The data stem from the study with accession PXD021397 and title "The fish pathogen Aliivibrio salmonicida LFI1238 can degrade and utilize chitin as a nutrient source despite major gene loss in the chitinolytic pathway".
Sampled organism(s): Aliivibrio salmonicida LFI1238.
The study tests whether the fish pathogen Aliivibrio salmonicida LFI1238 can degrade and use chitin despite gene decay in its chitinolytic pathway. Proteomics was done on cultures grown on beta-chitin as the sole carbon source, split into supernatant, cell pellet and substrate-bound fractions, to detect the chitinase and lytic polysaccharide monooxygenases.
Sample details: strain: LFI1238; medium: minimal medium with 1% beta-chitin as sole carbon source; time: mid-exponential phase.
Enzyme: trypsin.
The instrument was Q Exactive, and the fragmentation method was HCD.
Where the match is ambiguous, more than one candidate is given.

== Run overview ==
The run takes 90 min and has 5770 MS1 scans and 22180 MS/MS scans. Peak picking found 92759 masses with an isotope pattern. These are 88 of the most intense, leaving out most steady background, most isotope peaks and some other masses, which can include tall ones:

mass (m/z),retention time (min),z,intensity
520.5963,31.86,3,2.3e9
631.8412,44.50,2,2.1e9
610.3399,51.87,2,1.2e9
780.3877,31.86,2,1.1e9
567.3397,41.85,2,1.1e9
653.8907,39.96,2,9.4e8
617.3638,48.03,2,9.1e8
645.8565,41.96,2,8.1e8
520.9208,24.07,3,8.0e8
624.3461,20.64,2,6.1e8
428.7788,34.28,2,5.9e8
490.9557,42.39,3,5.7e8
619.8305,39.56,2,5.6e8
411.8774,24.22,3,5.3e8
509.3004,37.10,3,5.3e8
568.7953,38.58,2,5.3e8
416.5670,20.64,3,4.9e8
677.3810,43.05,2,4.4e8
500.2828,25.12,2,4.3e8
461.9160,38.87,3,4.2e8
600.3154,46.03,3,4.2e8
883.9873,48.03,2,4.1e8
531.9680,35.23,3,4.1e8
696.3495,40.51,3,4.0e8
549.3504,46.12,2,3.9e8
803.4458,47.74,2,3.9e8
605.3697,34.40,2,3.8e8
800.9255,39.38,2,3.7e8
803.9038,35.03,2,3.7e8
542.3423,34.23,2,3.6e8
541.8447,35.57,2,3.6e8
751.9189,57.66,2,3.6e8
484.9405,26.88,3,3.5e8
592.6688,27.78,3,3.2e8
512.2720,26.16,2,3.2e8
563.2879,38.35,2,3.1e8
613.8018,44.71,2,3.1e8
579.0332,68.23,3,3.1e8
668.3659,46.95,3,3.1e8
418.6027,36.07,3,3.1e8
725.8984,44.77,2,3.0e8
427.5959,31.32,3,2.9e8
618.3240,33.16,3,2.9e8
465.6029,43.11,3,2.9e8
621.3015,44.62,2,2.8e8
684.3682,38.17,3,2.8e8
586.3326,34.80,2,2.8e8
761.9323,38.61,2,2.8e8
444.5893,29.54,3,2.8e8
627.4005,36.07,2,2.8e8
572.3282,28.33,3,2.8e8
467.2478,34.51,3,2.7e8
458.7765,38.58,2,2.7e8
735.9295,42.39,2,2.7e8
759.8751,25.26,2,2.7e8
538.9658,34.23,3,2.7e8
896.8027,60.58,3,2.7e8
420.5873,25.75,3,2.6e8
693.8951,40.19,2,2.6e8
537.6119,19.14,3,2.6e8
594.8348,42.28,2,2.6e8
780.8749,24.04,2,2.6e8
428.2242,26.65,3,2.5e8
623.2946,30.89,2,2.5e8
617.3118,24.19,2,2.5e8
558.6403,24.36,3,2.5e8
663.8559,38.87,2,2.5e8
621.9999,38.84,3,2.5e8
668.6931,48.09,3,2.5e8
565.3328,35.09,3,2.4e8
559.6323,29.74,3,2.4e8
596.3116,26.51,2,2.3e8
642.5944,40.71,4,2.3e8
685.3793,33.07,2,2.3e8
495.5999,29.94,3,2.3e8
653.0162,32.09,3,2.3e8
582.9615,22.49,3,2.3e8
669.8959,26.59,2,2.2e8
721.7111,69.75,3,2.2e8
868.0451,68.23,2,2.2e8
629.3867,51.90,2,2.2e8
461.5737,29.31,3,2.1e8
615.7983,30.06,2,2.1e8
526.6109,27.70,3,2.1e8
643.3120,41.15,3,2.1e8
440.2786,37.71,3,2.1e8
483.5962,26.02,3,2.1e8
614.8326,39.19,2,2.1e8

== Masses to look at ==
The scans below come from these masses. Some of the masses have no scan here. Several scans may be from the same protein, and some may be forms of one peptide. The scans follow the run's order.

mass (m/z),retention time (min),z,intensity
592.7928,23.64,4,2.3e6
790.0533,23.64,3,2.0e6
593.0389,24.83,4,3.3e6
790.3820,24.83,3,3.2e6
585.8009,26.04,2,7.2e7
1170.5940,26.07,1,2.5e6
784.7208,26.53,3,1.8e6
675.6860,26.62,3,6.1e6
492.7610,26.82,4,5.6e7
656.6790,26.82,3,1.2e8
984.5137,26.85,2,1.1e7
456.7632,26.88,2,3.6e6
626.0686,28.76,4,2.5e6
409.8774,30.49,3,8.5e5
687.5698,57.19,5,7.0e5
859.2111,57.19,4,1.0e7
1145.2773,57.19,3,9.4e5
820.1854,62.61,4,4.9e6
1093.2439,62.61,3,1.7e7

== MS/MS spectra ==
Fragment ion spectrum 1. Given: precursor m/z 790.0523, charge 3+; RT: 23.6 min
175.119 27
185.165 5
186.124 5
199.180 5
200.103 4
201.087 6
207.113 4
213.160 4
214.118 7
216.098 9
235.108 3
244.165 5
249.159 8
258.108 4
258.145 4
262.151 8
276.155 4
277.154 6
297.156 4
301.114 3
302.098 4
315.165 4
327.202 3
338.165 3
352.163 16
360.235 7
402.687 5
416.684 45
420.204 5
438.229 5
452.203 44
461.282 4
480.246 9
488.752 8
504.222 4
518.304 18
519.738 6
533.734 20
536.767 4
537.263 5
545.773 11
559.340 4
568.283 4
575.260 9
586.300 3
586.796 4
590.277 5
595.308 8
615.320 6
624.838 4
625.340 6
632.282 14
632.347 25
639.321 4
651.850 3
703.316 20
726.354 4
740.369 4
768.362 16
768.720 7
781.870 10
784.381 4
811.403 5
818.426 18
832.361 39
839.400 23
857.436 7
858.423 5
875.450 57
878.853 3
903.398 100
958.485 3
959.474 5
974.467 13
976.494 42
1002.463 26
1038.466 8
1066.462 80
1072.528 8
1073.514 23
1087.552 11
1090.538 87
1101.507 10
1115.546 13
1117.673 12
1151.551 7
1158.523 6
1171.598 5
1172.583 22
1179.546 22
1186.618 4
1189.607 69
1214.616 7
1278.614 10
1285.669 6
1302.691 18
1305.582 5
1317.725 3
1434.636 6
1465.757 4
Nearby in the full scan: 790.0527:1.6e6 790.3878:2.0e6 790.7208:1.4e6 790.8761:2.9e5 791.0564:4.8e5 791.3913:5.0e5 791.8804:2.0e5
Candidate: RM(ox)EAAGAEAYIVNTGWNGTGKR
Estimated confidence: 99%
Close rivals: none
Fragment annotation:
m/z 175.119: y1+
m/z 185.165: int. IV-CO
m/z 186.124: int. GK
m/z 200.103: int. AAG
m/z 201.087: int. EA
m/z 207.113: int. AY-CO
m/z 213.160: int. IV
m/z 214.118: int. VN
m/z 216.098: int. NT
m/z 235.108: int. AY
m/z 249.159: int. YI-CO
m/z 258.108: int. GAE
m/z 277.154: int. YI
m/z 297.156: int. VNT-H2O
m/z 315.165: int. VNT
m/z 327.202: int. IVN
m/z 352.163: b7++
m/z 360.235: y3+
m/z 416.684: b8++
m/z 438.229: y8++
m/z 452.203: b9++
m/z 461.282: y4+
m/z 488.752: y9++
m/z 504.222: b4+
m/z 518.304: y5+
m/z 533.734: b10++
m/z 536.767: y10-H2O++
m/z 537.263: y10-NH3++
m/z 545.773: y10++
m/z 568.283: b6-CH4SO+
m/z 575.260: b5+
m/z 586.300: y11-H2O++
m/z 586.796: y11-NH3++
m/z 590.277: b11++
m/z 595.308: y11++
m/z 615.320: y6-NH3+
m/z 632.282: b6+
m/z 632.347: y6+
m/z 639.321: b7-CH4SO+
m/z 651.850: y12++
m/z 703.316: b7+
m/z 768.362: b8-CH4SO+
m/z 768.720: p-CH4SO+++
m/z 784.381: p-NH3+++
m/z 818.426: y7+
m/z 832.361: b8+
m/z 839.400: b9-CH4SO+
m/z 857.436: y8-H2O+
m/z 858.423: y8-NH3+
m/z 875.450: y8+
m/z 903.398: b9+
m/z 958.485: y9-H2O+
m/z 959.474: y9-NH3+
m/z 976.494: y9+
m/z 1002.463: b10-CH4SO+
m/z 1038.466: a10+
m/z 1066.462: b10+
m/z 1072.528: y10-H2O+
m/z 1073.514: y10-NH3+
m/z 1090.538: y10+
m/z 1115.546: b11-CH4SO+
m/z 1151.551: a11+
m/z 1171.598: y11-H2O+
m/z 1172.583: y11-NH3+
m/z 1179.546: b11+
m/z 1189.607: y11+
m/z 1214.616: b12-CH4SO+
m/z 1278.614: b12+
m/z 1285.669: y12-NH3+
m/z 1302.691: y12+
m/z 1465.757: y13+

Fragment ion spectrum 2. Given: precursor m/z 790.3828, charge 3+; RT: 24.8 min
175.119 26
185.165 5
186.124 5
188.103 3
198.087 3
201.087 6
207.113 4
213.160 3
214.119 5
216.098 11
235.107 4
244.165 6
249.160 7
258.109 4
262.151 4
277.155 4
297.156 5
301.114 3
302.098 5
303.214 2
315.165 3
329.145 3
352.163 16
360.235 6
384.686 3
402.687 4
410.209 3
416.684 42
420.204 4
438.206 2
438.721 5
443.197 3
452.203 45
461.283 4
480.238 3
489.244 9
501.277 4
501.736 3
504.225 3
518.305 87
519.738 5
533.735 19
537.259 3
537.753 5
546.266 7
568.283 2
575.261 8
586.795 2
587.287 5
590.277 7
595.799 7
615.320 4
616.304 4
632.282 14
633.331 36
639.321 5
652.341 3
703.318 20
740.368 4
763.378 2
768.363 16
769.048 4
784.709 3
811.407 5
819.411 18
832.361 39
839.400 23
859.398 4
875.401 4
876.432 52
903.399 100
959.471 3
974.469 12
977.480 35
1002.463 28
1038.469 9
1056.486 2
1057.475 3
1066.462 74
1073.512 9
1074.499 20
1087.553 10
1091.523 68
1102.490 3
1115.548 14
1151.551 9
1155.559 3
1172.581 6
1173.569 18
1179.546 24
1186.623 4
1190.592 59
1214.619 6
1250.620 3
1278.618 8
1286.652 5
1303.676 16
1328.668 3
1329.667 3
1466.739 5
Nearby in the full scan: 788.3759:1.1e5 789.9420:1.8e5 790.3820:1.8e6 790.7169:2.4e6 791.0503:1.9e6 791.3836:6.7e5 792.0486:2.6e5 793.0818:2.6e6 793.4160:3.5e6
Relative to scan 1, this peptide measures about 0.99 Da heavier. Recurring here: that scan's b10++, b11+, b11++, b12+, y1+, y3+, y4+ and y5+. Moved by the same mass, divided by the ion's charge: that scan's y6+ to 633.331, y7+ to 819.411, y8+ to 876.432, y8++ to 438.721, y9+ to 977.480.
Candidate: RM(ox)EAAGAEAYIVNTGWN(deam)GTGKR
Estimated confidence: 99%
Close rivals: none
Fragment annotation:
m/z 175.119: y1+
m/z 185.165: int. IV-CO
m/z 186.124: int. GK
m/z 188.103: int. NT-CO
m/z 198.087: int. NT-H2O
m/z 201.087: int. EA
m/z 207.113: int. AY-CO
m/z 213.160: int. IV
m/z 214.119: int. VN
m/z 216.098: int. NT
m/z 235.107: int. AY
m/z 249.160: int. YI-CO
m/z 258.109: int. GAE
m/z 277.155: int. YI
m/z 297.156: int. VNT-H2O
m/z 303.214: y2+
m/z 315.165: int. VNT
m/z 329.145: int. EAAG
m/z 352.163: b7++
m/z 360.235: y3+
m/z 410.209: y7++
m/z 416.684: b8++
m/z 438.721: y8++
m/z 443.197: b9-H2O++
m/z 452.203: b9++
m/z 461.283: y4+
m/z 480.238: y9-H2O++
m/z 489.244: y9++
m/z 501.277: y5-NH3+
m/z 504.225: b4+
m/z 518.305: y5+
m/z 533.735: b10++
m/z 537.259: y10-H2O++
m/z 537.753: y10-NH3++
m/z 546.266: y10++
m/z 568.283: b6-CH4SO+
m/z 575.261: b5+
m/z 586.795: y11-H2O++
m/z 587.287: y11-NH3++
m/z 590.277: b11++
m/z 595.799: y11++
m/z 615.320: y6-H2O+
m/z 616.304: y6-NH3+
m/z 632.282: b6+
m/z 633.331: y6+
m/z 639.321: b7-CH4SO+
m/z 652.341: y12++
m/z 703.318: b7+
m/z 768.363: b8-CH4SO+
m/z 769.048: p-CH4SO+++
m/z 784.709: p-NH3+++
m/z 819.411: y7+
m/z 832.361: b8+
m/z 839.400: b9-CH4SO+
m/z 859.398: y8-NH3+
m/z 875.401: a9+
m/z 876.432: y8+
m/z 903.399: b9+
m/z 959.471: y9-H2O+
m/z 977.480: y9+
m/z 1002.463: b10-CH4SO+
m/z 1038.469: a10+
m/z 1066.462: b10+
m/z 1073.512: y10-H2O+
m/z 1074.499: y10-NH3+
m/z 1091.523: y10+
m/z 1115.548: b11-CH4SO+
m/z 1151.551: a11+
m/z 1172.581: y11-H2O+
m/z 1173.569: y11-NH3+
m/z 1179.546: b11+
m/z 1190.592: y11+
m/z 1214.619: b12-CH4SO+
m/z 1250.620: a12+
m/z 1278.618: b12+
m/z 1286.652: y12-NH3+
m/z 1303.676: y12+
m/z 1328.668: b13-CH4SO+
m/z 1329.667: b13-CH4SO+ M+1
m/z 1466.739: y13+

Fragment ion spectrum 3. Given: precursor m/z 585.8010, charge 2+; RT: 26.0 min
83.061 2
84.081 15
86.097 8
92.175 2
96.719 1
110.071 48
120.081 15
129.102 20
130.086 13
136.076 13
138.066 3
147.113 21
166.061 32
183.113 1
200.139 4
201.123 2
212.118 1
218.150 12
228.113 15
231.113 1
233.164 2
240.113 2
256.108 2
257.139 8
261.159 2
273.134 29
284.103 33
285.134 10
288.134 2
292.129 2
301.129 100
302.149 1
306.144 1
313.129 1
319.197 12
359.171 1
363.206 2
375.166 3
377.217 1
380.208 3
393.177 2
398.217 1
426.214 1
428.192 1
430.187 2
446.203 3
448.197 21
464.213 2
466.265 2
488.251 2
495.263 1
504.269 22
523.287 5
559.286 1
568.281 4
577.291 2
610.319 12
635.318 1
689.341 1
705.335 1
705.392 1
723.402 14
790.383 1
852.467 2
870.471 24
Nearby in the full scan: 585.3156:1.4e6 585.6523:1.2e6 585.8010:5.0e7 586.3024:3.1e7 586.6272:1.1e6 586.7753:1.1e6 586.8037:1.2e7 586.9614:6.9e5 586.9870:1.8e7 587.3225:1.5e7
Candidate: YHFLSGFTAK
Estimated confidence: 99%
Close rivals: none
Fragment annotation:
m/z 84.081: imm. K-NH3
m/z 86.097: imm. L/I
m/z 110.071: imm. H
m/z 120.081: imm. F
m/z 129.102: y1-H2O+
m/z 130.086: y1-NH3+
m/z 136.076: imm. Y
m/z 147.113: y1+
m/z 200.139: y2-H2O+
m/z 201.123: y2-NH3+
m/z 218.150: y2+
m/z 233.164: int. FL-CO
m/z 257.139: int. HF-CO
m/z 261.159: int. FL
m/z 273.134: a2+
m/z 285.134: int. HF
m/z 288.134: int. GFT-H2O
m/z 292.129: int. SGF
m/z 301.129: b2+
m/z 306.144: int. GFT
m/z 319.197: y3+
m/z 393.177: int. SGFT
m/z 398.217: int. HFL
m/z 430.187: b3-H2O+
m/z 448.197: b3+
m/z 466.265: y4+
m/z 495.263: y9-H2O++
m/z 504.269: y9++
m/z 523.287: y5+
m/z 577.291: p-NH3++
m/z 610.319: y6+
m/z 705.335: b6+
m/z 705.392: y7-H2O+
m/z 723.402: y7+
m/z 852.467: y8-H2O+
m/z 870.471: y8+

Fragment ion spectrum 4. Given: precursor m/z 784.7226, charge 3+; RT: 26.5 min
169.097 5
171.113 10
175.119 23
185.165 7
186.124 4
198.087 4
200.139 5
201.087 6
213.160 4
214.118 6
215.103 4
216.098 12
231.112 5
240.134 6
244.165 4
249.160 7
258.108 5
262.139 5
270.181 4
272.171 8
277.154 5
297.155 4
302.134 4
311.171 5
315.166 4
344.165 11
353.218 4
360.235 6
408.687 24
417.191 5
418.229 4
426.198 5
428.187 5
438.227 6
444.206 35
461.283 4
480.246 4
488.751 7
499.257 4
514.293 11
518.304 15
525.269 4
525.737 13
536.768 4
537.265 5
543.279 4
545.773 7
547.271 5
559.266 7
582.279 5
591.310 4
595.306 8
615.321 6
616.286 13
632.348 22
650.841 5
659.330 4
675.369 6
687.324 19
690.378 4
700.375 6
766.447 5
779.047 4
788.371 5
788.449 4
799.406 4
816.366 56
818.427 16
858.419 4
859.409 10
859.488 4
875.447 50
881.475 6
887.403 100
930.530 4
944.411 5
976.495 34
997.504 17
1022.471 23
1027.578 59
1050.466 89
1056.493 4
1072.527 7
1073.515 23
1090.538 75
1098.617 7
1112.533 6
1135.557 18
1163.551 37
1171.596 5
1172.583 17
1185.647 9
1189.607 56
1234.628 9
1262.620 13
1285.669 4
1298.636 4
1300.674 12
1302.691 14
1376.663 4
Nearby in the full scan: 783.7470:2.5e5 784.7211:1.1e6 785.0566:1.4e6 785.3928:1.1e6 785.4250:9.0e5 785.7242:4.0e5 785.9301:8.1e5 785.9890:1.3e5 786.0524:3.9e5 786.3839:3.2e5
Compared with scan 1, the neutral mass is about 15.99 Da lighter. The peaks in common include that scan's y8++, y9+, y9++, y10+, y10++, y11+, y11++ and y12+. Moved by the same mass, divided by the ion's charge: scan 1's b5+ to 559.266, b6+ to 616.286, b7+ to 687.324, b7++ to 344.165, b8+ to 816.366.
Candidate: RMEAAGAEAYIVNTGWNGTGKR
Estimated confidence: 99%
Close rivals: none
Fragment annotation:
m/z 175.119: y1+
m/z 185.165: int. IV-CO
m/z 186.124: int. GK
m/z 198.087: int. NT-H2O
m/z 201.087: int. EA
m/z 213.160: int. IV
m/z 214.118: int. VN
m/z 216.098: int. NT
m/z 249.160: int. YI-CO
m/z 258.108: int. GAE
m/z 277.154: int. YI
m/z 297.155: int. VNT-H2O
m/z 315.166: int. VNT
m/z 344.165: b7++
m/z 360.235: y3+
m/z 408.687: b8++
m/z 417.191: b3+
m/z 438.227: y8++
m/z 444.206: b9++
m/z 461.283: y4+
m/z 488.751: y9++
m/z 518.304: y5+
m/z 525.737: b10++
m/z 536.768: y10-H2O++
m/z 537.265: y10-NH3++
m/z 545.773: y10++
m/z 559.266: b5+
m/z 582.279: b11++
m/z 595.306: y11++
m/z 615.321: y6-NH3+
m/z 616.286: b6+
m/z 632.348: y6+
m/z 659.330: a7+
m/z 687.324: b7+
m/z 779.047: p-NH3+++
m/z 788.371: a8+
m/z 816.366: b8+
m/z 818.427: y7+
m/z 858.419: y8-NH3+
m/z 859.409: a9+
m/z 875.447: y8+
m/z 887.403: b9+
m/z 976.495: y9+
m/z 1022.471: a10+
m/z 1050.466: b10+
m/z 1072.527: y10-H2O+
m/z 1073.515: y10-NH3+
m/z 1090.538: y10+
m/z 1135.557: a11+
m/z 1163.551: b11+
m/z 1171.596: y11-H2O+
m/z 1172.583: y11-NH3+
m/z 1189.607: y11+
m/z 1234.628: a12+
m/z 1262.620: b12+
m/z 1285.669: y12-NH3+
m/z 1302.691: y12+
m/z 1376.663: b13+
Apparently also in the isolation window: GLVDSAPAALKEGVDK/2 at m/z 785.43, with b2+ 171.113, y2+ 262.139, b3+ 270.181, y4+ 418.229, b6+ 543.279, y5+ 547.271, y6+ 675.369, y7+ 788.449, y8+ 859.488, y9+ 930.530, y10+ 1027.578, y11+ 1098.617, y12+ 1185.647, y13+ 1300.674

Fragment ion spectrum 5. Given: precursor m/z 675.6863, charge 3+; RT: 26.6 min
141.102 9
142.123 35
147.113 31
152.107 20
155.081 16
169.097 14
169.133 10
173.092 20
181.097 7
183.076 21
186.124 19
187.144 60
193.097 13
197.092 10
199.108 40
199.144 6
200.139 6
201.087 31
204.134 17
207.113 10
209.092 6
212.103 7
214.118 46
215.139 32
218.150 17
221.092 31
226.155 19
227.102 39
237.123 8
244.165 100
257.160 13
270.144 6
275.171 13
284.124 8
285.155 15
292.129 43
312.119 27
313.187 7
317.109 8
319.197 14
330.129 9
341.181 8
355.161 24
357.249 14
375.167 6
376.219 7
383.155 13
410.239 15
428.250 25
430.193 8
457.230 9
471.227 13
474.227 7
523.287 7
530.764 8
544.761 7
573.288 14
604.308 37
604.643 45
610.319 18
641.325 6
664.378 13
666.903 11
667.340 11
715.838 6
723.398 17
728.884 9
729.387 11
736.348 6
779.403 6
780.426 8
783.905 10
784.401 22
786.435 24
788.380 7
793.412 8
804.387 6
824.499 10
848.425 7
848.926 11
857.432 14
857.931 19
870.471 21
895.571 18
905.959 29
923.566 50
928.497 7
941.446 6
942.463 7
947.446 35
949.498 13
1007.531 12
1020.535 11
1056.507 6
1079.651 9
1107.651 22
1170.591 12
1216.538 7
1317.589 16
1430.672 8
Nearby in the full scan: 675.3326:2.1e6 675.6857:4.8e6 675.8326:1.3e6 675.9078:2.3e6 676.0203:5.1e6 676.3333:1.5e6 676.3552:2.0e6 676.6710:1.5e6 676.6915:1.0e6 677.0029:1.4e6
Relative to scan 3, this peptide measures about 854.45 Da heavier. Recurring here: that scan's y1+, y2+, y3+, y5+, y6+, y7+ and y8+.
Candidate: LTPEQTK(cam)YHFLSGFTAK
Estimated confidence: 70%
Close rivals: something unlisted (confidence 30%)
Fragment annotation:
m/z 147.113: y1+
m/z 187.144: a2+
m/z 200.139: y2-H2O+
m/z 215.139: b2+
m/z 218.150: y2+
m/z 292.129: int. SGF
m/z 319.197: y3+
m/z 355.161: int. PEQ
m/z 523.287: y5+
m/z 604.308: y15+++
m/z 604.643: y15+++ M+1
m/z 610.319: y6+
m/z 641.325: int. PEQTK(cam)
m/z 723.398: y7+
m/z 728.884: y12++
m/z 729.387: y12++ M+1
m/z 783.905: y13-H2O++
m/z 784.401: y13-NH3++
m/z 804.387: int. PEQTK(cam)Y
m/z 848.425: y14-H2O++
m/z 848.926: y14-NH3++
m/z 857.432: y14++
m/z 857.931: y14++ M+1
m/z 870.471: y8+
m/z 905.959: y15++
m/z 1007.531: y9+
m/z 1170.591: y10+

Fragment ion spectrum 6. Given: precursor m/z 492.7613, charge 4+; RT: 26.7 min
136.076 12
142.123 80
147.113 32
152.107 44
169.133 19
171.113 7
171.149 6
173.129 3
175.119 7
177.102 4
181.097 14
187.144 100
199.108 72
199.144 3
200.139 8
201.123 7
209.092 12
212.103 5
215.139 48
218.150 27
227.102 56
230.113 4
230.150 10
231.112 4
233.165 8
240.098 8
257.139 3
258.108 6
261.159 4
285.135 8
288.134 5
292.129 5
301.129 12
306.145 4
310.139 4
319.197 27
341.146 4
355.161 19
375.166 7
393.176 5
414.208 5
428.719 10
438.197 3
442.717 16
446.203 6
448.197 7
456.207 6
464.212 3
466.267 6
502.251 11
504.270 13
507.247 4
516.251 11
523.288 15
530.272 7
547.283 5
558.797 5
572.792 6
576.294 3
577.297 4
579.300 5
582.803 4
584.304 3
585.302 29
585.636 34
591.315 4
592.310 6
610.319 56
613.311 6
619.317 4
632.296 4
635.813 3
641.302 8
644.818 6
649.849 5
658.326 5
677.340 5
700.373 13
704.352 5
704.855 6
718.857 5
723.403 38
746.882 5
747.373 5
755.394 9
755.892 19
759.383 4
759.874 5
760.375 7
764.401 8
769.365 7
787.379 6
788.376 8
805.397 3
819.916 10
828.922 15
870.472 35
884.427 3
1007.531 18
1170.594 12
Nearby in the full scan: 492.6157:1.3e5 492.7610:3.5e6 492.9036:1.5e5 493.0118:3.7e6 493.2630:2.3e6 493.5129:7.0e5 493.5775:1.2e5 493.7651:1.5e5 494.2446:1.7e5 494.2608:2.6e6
Relative to scan 3, the neutral mass is about 797.43 Da heavier. Recurring here: scan 3's y2+, y3+, y4+, y5+, y6+, y7+, y8+ and y9++.
Candidate: LTPEQTKYHFLSGFTAK
Estimated confidence: 99%
Close rivals: none
Fragment annotation:
m/z 136.076: imm. Y
m/z 147.113: y1+
m/z 171.113: int. TP-CO
m/z 181.097: int. TP-H2O
m/z 187.144: a2+
m/z 199.108: int. TP
m/z 200.139: y2-H2O+
m/z 201.123: y2-NH3+
m/z 209.092: int. PE-H2O
m/z 212.103: int. QT-H2O
m/z 215.139: b2+
m/z 218.150: y2+
m/z 227.102: int. PE
m/z 230.113: int. QT
m/z 230.150: int. TK
m/z 233.165: int. FL-CO
m/z 240.098: int. EQ-H2O
m/z 257.139: int. HF-CO
m/z 258.108: int. EQ
m/z 261.159: int. FL
m/z 285.135: int. HF
m/z 288.134: int. GFT-H2O
m/z 292.129: int. SGF
m/z 301.129: int. YH
m/z 306.145: int. GFT
m/z 319.197: y3+
m/z 355.161: int. PEQ
m/z 393.176: int. SGFT
m/z 448.197: int. YHF
m/z 456.207: int. TPEQ
m/z 466.267: y4+
m/z 504.270: y9++
m/z 523.288: y5+
m/z 530.272: int. TKYH
m/z 576.294: int. KYHF
m/z 584.304: b15+++
m/z 585.302: y15+++
m/z 585.636: y15+++ M+1
m/z 592.310: y6-H2O+
m/z 610.319: y6+
m/z 649.849: y11++
m/z 700.373: y12++
m/z 723.403: y7+
m/z 755.394: y13-H2O++
m/z 755.892: y13-NH3++
m/z 764.401: y13++
m/z 819.916: y14-H2O++
m/z 828.922: y14++
m/z 870.472: y8+
m/z 1007.531: y9+
m/z 1170.594: y10+

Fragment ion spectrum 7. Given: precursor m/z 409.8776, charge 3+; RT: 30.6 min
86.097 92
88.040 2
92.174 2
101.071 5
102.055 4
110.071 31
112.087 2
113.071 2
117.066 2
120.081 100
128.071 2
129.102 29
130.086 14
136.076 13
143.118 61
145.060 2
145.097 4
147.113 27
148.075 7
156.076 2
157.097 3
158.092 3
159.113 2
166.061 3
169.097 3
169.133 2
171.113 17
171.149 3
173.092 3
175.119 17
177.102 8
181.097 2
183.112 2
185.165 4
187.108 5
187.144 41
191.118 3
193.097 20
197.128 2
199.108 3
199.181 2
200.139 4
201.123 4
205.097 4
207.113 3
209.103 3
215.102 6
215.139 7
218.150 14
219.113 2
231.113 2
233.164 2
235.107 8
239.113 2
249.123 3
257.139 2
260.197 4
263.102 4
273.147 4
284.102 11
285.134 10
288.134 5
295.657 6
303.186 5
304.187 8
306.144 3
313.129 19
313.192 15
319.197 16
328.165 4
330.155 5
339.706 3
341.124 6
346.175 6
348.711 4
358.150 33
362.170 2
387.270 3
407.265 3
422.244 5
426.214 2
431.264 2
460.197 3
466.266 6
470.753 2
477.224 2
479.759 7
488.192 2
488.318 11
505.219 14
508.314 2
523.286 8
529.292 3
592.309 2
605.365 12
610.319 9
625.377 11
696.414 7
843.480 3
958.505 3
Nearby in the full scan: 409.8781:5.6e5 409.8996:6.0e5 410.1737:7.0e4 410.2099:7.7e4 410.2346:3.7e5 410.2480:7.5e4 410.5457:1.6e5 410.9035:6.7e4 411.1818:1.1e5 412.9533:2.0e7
Compared with scan 3, this peptide measures about 57.02 Da heavier. Recurring here: that scan's y1+, y2+, y3+, y4+, y5+ and y6+. Moved by the same mass: that scan's b2+ to 358.150, b3+ to 505.219.
Candidate: (cam)-YHFLSGFTAK
Estimated confidence: 55%
Close rivals: YH(cam)FLSGFTAK (confidence 15%); something unlisted (confidence 30%)
Fragment annotation for the first candidate:
m/z 86.097: imm. L/I
m/z 110.071: imm. H
m/z 117.066: int. SG-CO
m/z 120.081: imm. F
m/z 129.102: y1-H2O+
m/z 130.086: y1-NH3+
m/z 136.076: imm. Y
m/z 145.060: int. SG
m/z 145.097: int. TA-CO
m/z 147.113: y1+
m/z 173.092: int. TA
m/z 177.102: int. GF-CO
m/z 193.097: a1+
m/z 200.139: y2-H2O+
m/z 201.123: y2-NH3+
m/z 205.097: int. GF
m/z 218.150: y2+
m/z 231.113: int. FT-H2O
m/z 249.123: int. FT
m/z 257.139: int. HF-CO
m/z 285.134: int. HF
m/z 288.134: int. GFT-H2O
m/z 306.144: int. GFT
m/z 319.197: y3+
m/z 330.155: a2+
m/z 358.150: b2+
m/z 466.266: y4+
m/z 477.224: a3+
m/z 505.219: b3+
m/z 523.286: y5+
m/z 592.309: y6-H2O+
m/z 610.319: y6+

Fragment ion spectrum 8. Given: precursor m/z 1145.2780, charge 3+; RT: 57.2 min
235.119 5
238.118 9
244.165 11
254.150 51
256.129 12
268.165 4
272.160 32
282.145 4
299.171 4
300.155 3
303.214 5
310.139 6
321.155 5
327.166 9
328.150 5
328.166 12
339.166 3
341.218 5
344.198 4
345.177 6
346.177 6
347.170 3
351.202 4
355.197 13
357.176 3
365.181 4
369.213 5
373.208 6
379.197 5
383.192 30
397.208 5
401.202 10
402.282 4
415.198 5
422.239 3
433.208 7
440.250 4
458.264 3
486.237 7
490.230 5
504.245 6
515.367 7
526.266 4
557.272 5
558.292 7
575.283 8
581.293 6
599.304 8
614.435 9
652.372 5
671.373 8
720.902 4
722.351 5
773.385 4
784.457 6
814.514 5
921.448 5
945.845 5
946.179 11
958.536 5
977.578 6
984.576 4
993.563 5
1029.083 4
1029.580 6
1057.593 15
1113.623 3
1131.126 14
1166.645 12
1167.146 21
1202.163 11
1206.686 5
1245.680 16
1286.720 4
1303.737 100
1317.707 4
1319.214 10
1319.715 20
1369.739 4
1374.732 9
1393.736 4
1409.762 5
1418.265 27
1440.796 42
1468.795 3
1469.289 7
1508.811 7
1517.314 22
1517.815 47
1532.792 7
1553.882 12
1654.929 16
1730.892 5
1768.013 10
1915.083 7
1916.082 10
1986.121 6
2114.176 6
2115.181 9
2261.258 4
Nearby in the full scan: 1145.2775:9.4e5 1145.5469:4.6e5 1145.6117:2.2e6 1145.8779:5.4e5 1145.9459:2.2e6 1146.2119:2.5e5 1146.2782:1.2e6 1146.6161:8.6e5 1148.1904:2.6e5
Candidate: GITEPTPTFSAAFGAAFLTLHPTQYAEVLVKR
Estimated confidence: 99%
Close rivals: none
Fragment annotation:
m/z 235.119: int. HP
m/z 244.165: a3+
m/z 254.150: b3-H2O+
m/z 272.160: b3+
m/z 282.145: int. TPT-H2O
m/z 300.155: int. TPT
m/z 303.214: y2+
m/z 310.139: int. TEP-H2O
m/z 327.166: int. PTQ
m/z 328.150: int. TEP
m/z 328.166: int. PTF-H2O
m/z 346.177: int. PTF
m/z 347.170: int. AAFG
m/z 373.208: a4+
m/z 383.192: b4-H2O+
m/z 397.208: int. PTPT
m/z 401.202: b4+
m/z 402.282: y3+
m/z 433.208: int. PTFS
m/z 490.230: int. PTQY
m/z 504.245: int. PTFSA
m/z 515.367: y4+
m/z 575.283: int. PTFSAA
m/z 581.293: b6-H2O+
m/z 599.304: b6+
m/z 614.435: y5+
m/z 652.372: y11++
m/z 720.902: y12++
m/z 814.514: y7+
m/z 977.578: y8+
m/z 993.563: y17++
m/z 1029.083: y18++
m/z 1029.580: y18++ M+1
m/z 1057.593: y19++
m/z 1131.126: y20++
m/z 1166.645: y21++
m/z 1167.146: y21++ M+1
m/z 1202.163: y22++
m/z 1206.686: y10+
m/z 1245.680: y23++
m/z 1286.720: y11-NH3+
m/z 1303.737: y11+
m/z 1319.214: y24++
m/z 1319.715: y24++ M+1
m/z 1369.739: y25++
m/z 1409.762: y26-NH3++
m/z 1418.265: y26++
m/z 1440.796: y12+
m/z 1468.795: y27++
m/z 1469.289: y27++ M+1
m/z 1508.811: y28-NH3++
m/z 1517.314: y28++
m/z 1517.815: y28++ M+1
m/z 1553.882: y13+
m/z 1654.929: y14+
m/z 1768.013: y15+
m/z 1915.083: y16+
m/z 1916.082: y16+ M+1
m/z 1986.121: y17+
m/z 2114.176: y19+
m/z 2115.181: y19+ M+1
m/z 2261.258: y20+

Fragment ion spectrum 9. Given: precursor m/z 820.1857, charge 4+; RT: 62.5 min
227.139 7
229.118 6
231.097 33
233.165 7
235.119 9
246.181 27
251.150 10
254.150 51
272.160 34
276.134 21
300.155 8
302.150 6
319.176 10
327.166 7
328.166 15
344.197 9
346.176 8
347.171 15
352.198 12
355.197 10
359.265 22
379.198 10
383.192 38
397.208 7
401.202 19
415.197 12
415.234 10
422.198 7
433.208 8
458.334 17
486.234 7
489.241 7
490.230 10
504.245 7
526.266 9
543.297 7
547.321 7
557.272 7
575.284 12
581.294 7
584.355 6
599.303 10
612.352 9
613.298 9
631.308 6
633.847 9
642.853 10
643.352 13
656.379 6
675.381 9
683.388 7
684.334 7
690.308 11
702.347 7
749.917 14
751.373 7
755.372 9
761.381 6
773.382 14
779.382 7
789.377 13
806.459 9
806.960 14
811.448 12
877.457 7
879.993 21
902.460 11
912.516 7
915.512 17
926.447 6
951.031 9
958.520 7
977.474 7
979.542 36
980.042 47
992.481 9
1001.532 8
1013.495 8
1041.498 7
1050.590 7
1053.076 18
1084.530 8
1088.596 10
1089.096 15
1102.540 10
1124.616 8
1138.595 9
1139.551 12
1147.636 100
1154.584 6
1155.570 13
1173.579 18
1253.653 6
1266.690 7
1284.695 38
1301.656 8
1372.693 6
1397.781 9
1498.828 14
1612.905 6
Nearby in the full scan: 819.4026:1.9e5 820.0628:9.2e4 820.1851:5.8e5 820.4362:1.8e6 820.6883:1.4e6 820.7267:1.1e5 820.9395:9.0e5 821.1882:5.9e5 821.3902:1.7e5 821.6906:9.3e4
Relative to scan 8, this peptide measures about 156.10 Da lighter. Recurring here: scan 8's b3+, b4+ and b6+. Shifted by that mass: scan 8's y3+ to 246.181 (y2+ here), y4+ to 359.265 (y3+ here), y5+ to 458.334 (y4+ here), y10+ to 1050.590 (y9+ here), y11+ to 1147.636 (y10+ here).
Candidate: GITEPTPTFSAAFGAAFLTLHPTQYAEVLVK
Estimated confidence: 99%
Close rivals: none
Fragment annotation:
m/z 229.118: int. EV
m/z 231.097: int. TE
m/z 235.119: int. HP
m/z 246.181: y2+
m/z 251.150: int. LH
m/z 254.150: b3-H2O+
m/z 272.160: b3+
m/z 276.134: int. AFG
m/z 300.155: int. TPT
m/z 327.166: int. PTQ
m/z 328.166: int. PTF-H2O
m/z 346.176: int. PTF
m/z 347.171: int. AAFG
m/z 352.198: int. TLH
m/z 359.265: y3+
m/z 383.192: b4-H2O+
m/z 397.208: int. PTPT
m/z 401.202: b4+
m/z 433.208: int. PTFS
m/z 458.334: y4+
m/z 490.230: int. PTQY
m/z 504.245: int. PTFSA
m/z 575.284: int. PTFSAA
m/z 581.294: b6-H2O+
m/z 599.303: b6+
m/z 631.308: int. PTPTFS
m/z 633.847: y11-H2O++
m/z 642.853: y11++
m/z 643.352: y11++ M+1
m/z 690.308: int. PTQYAE
m/z 749.917: y13++
m/z 806.459: y14++
m/z 806.960: y14++ M+1
m/z 879.993: y15++
m/z 915.512: y16++
m/z 951.031: y17++
m/z 979.542: y18++
m/z 980.042: y18++ M+1
m/z 1013.495: b10-H2O+
m/z 1050.590: y9+
m/z 1053.076: y19++
m/z 1084.530: b11-H2O+
m/z 1088.596: y20++
m/z 1089.096: y20++ M+1
m/z 1102.540: b11+
m/z 1147.636: y10+
m/z 1155.570: b12-H2O+
m/z 1173.579: b12+
m/z 1266.690: y11-H2O+
m/z 1284.695: y11+
m/z 1301.656: b25-H2O++
m/z 1397.781: y12+
m/z 1498.828: y13+

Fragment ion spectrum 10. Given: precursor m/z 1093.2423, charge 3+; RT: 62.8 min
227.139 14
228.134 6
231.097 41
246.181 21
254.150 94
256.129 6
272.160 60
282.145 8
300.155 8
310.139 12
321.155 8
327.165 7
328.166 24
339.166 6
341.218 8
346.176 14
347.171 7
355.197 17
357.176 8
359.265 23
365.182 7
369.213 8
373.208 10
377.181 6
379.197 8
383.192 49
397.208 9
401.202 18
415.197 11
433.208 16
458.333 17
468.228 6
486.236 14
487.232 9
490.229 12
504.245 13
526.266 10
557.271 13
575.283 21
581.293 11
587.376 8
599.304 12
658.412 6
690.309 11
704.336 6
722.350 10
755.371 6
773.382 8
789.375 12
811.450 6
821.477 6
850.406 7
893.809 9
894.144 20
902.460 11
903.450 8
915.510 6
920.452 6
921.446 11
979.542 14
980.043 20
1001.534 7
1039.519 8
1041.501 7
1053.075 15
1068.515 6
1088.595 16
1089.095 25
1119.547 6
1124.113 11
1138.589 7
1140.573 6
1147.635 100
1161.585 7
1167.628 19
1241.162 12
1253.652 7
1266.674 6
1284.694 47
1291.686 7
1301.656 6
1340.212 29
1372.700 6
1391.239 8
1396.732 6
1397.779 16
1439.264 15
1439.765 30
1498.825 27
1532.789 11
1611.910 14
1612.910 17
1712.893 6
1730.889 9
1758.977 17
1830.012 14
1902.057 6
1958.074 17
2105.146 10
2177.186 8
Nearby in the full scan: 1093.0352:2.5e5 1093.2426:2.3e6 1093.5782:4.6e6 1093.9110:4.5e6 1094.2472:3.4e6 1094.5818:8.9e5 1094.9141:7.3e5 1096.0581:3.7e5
Same neutral mass as scan 9, at another charge and at about the same time. The peaks in common include scan 9's y10+, y11+, y12+, y13+, y16++, y18++, y19++ and y20++.
Candidate: GITEPTPTFSAAFGAAFLTLHPTQYAEVLVK
Estimated confidence: 99%
Close rivals: none
Fragment annotation:
m/z 231.097: int. TE
m/z 246.181: y2+
m/z 254.150: b3-H2O+
m/z 272.160: b3+
m/z 282.145: int. TPT-H2O
m/z 300.155: int. TPT
m/z 327.165: int. PTQ
m/z 328.166: int. PTF-H2O
m/z 346.176: int. PTF
m/z 347.171: int. AAFG
m/z 359.265: y3+
m/z 373.208: a4+
m/z 377.181: int. FSAA
m/z 383.192: b4-H2O+
m/z 397.208: int. PTPT
m/z 401.202: b4+
m/z 433.208: int. PTFS
m/z 458.333: y4+
m/z 490.229: int. PTQY
m/z 504.245: int. PTFSA
m/z 575.283: int. PTFSAA
m/z 581.293: b6-H2O+
m/z 587.376: y5+
m/z 599.304: b6+
m/z 658.412: y6+
m/z 690.309: int. PTQYAE
m/z 821.477: y7+
m/z 915.510: y16++
m/z 979.542: y18++
m/z 980.043: y18++ M+1
m/z 1053.075: y19++
m/z 1088.595: y20++
m/z 1089.095: y20++ M+1
m/z 1124.113: y21++
m/z 1147.635: y10+
m/z 1167.628: y22++
m/z 1241.162: y23++
m/z 1266.674: y11-H2O+
m/z 1284.694: y11+
m/z 1291.686: y24++
m/z 1301.656: b25-H2O++
m/z 1340.212: y25++
m/z 1397.779: y12+
m/z 1439.264: y27++
m/z 1439.765: y27++ M+1
m/z 1498.825: y13+
m/z 1611.910: y14+
m/z 1612.910: y14+ M+1
m/z 1758.977: y15+
m/z 1830.012: y16+
m/z 1958.074: y18+
m/z 2105.146: y19+

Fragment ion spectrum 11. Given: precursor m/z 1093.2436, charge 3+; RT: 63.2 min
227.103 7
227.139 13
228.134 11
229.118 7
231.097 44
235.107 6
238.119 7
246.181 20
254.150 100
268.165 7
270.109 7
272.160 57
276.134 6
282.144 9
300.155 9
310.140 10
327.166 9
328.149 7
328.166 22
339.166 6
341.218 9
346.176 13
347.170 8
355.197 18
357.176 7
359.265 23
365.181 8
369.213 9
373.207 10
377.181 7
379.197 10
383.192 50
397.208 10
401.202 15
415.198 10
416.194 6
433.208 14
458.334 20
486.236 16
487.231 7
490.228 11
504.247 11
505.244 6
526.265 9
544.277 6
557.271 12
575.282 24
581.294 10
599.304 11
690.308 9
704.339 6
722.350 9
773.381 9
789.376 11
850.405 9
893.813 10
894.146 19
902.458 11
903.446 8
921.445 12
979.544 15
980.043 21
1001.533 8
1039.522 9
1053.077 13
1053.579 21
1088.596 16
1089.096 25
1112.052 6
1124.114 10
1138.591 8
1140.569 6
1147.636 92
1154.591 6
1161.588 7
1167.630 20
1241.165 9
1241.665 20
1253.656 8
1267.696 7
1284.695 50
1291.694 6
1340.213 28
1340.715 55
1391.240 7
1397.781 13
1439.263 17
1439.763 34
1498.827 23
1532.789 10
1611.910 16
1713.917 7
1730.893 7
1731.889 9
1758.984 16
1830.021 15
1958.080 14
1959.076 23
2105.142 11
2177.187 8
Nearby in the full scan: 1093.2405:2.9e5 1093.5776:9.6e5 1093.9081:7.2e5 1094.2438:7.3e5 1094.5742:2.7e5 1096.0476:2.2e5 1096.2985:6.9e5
The same precursor as scan 10 and at about the same time. Recurring here: scan 10's y19++, y20++, y21++, y22++, y23++, y24++, y25++ and y27++.
Candidate: GITEPTPTFSAAFGAAFLTLHPTQYAEVLVK
Estimated confidence: 99%
Close rivals: none
Fragment annotation:
m/z 227.103: int. EP
m/z 229.118: int. EV
m/z 231.097: int. TE
m/z 235.107: int. FS
m/z 246.181: y2+
m/z 254.150: b3-H2O+
m/z 272.160: b3+
m/z 276.134: int. AFG
m/z 282.144: int. TPT-H2O
m/z 300.155: int. TPT
m/z 310.140: int. TEP-H2O
m/z 327.166: int. PTQ
m/z 328.149: int. TEP
m/z 328.166: int. PTF-H2O
m/z 346.176: int. PTF
m/z 347.170: int. AAFG
m/z 359.265: y3+
m/z 373.207: a4+
m/z 377.181: int. FSAA
m/z 383.192: b4-H2O+
m/z 397.208: int. PTPT
m/z 401.202: b4+
m/z 433.208: int. PTFS
m/z 458.334: y4+
m/z 490.228: int. PTQY
m/z 504.247: int. PTFSA
m/z 544.277: int. PTPTF
m/z 575.282: int. PTFSAA
m/z 581.294: b6-H2O+
m/z 599.304: b6+
m/z 690.308: int. PTQYAE
m/z 979.544: y18++
m/z 980.043: y18++ M+1
m/z 1053.077: y19++
m/z 1053.579: y19++ M+1
m/z 1088.596: y20++
m/z 1089.096: y20++ M+1
m/z 1124.114: y21++
m/z 1147.636: y10+
m/z 1167.630: y22++
m/z 1241.165: y23++
m/z 1241.665: y23++ M+1
m/z 1284.695: y11+
m/z 1291.694: y24++
m/z 1340.213: y25++
m/z 1340.715: y25++ M+1
m/z 1397.781: y12+
m/z 1439.263: y27++
m/z 1439.763: y27++ M+1
m/z 1498.827: y13+
m/z 1611.910: y14+
m/z 1758.984: y15+
m/z 1830.021: y16+
m/z 1958.080: y18+
m/z 1959.076: y18+ M+1
m/z 2105.142: y19+

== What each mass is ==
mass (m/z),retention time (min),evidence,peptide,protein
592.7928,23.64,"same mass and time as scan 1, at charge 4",RM(ox)EAAGAEAYIVNTGWNGTGKR,pckA
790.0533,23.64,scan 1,RM(ox)EAAGAEAYIVNTGWNGTGKR,pckA
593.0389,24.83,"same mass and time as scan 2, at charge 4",RM(ox)EAAGAEAYIVNTGWN(deam)GTGKR,pckA
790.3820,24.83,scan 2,RM(ox)EAAGAEAYIVNTGWN(deam)GTGKR,pckA
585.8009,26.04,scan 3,YHFLSGFTAK,pckA
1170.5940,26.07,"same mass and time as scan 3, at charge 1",YHFLSGFTAK,pckA
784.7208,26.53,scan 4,RMEAAGAEAYIVNTGWNGTGKR,pckA
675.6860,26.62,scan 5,LTPEQTK(cam)YHFLSGFTAK (uncertain),"pckA, if the peptide is right"
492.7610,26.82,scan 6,LTPEQTKYHFLSGFTAK,pckA
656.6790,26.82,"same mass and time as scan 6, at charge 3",LTPEQTKYHFLSGFTAK,pckA
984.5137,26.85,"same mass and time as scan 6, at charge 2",LTPEQTKYHFLSGFTAK,pckA
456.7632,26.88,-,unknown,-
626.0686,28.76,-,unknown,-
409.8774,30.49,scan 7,(cam)-YHFLSGFTAK (uncertain),"pckA, if the peptide is right"
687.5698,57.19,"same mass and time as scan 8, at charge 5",GITEPTPTFSAAFGAAFLTLHPTQYAEVLVKR,pckA
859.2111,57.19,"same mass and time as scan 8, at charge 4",GITEPTPTFSAAFGAAFLTLHPTQYAEVLVKR,pckA
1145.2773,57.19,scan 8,GITEPTPTFSAAFGAAFLTLHPTQYAEVLVKR,pckA
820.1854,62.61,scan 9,GITEPTPTFSAAFGAAFLTLHPTQYAEVLVK,pckA
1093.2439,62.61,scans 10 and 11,GITEPTPTFSAAFGAAFLTLHPTQYAEVLVK,pckA

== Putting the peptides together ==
- Scans 1, 2, 3, 4, 6, 8, 9, 10 and 11: 5 peptides of Phosphoenolpyruvate carboxykinase (ATP) (pckA, B6EGP7). These scans cover residues 374-390 and 397-449 of its 541 residues. Scans 5 and 7 may belong here too.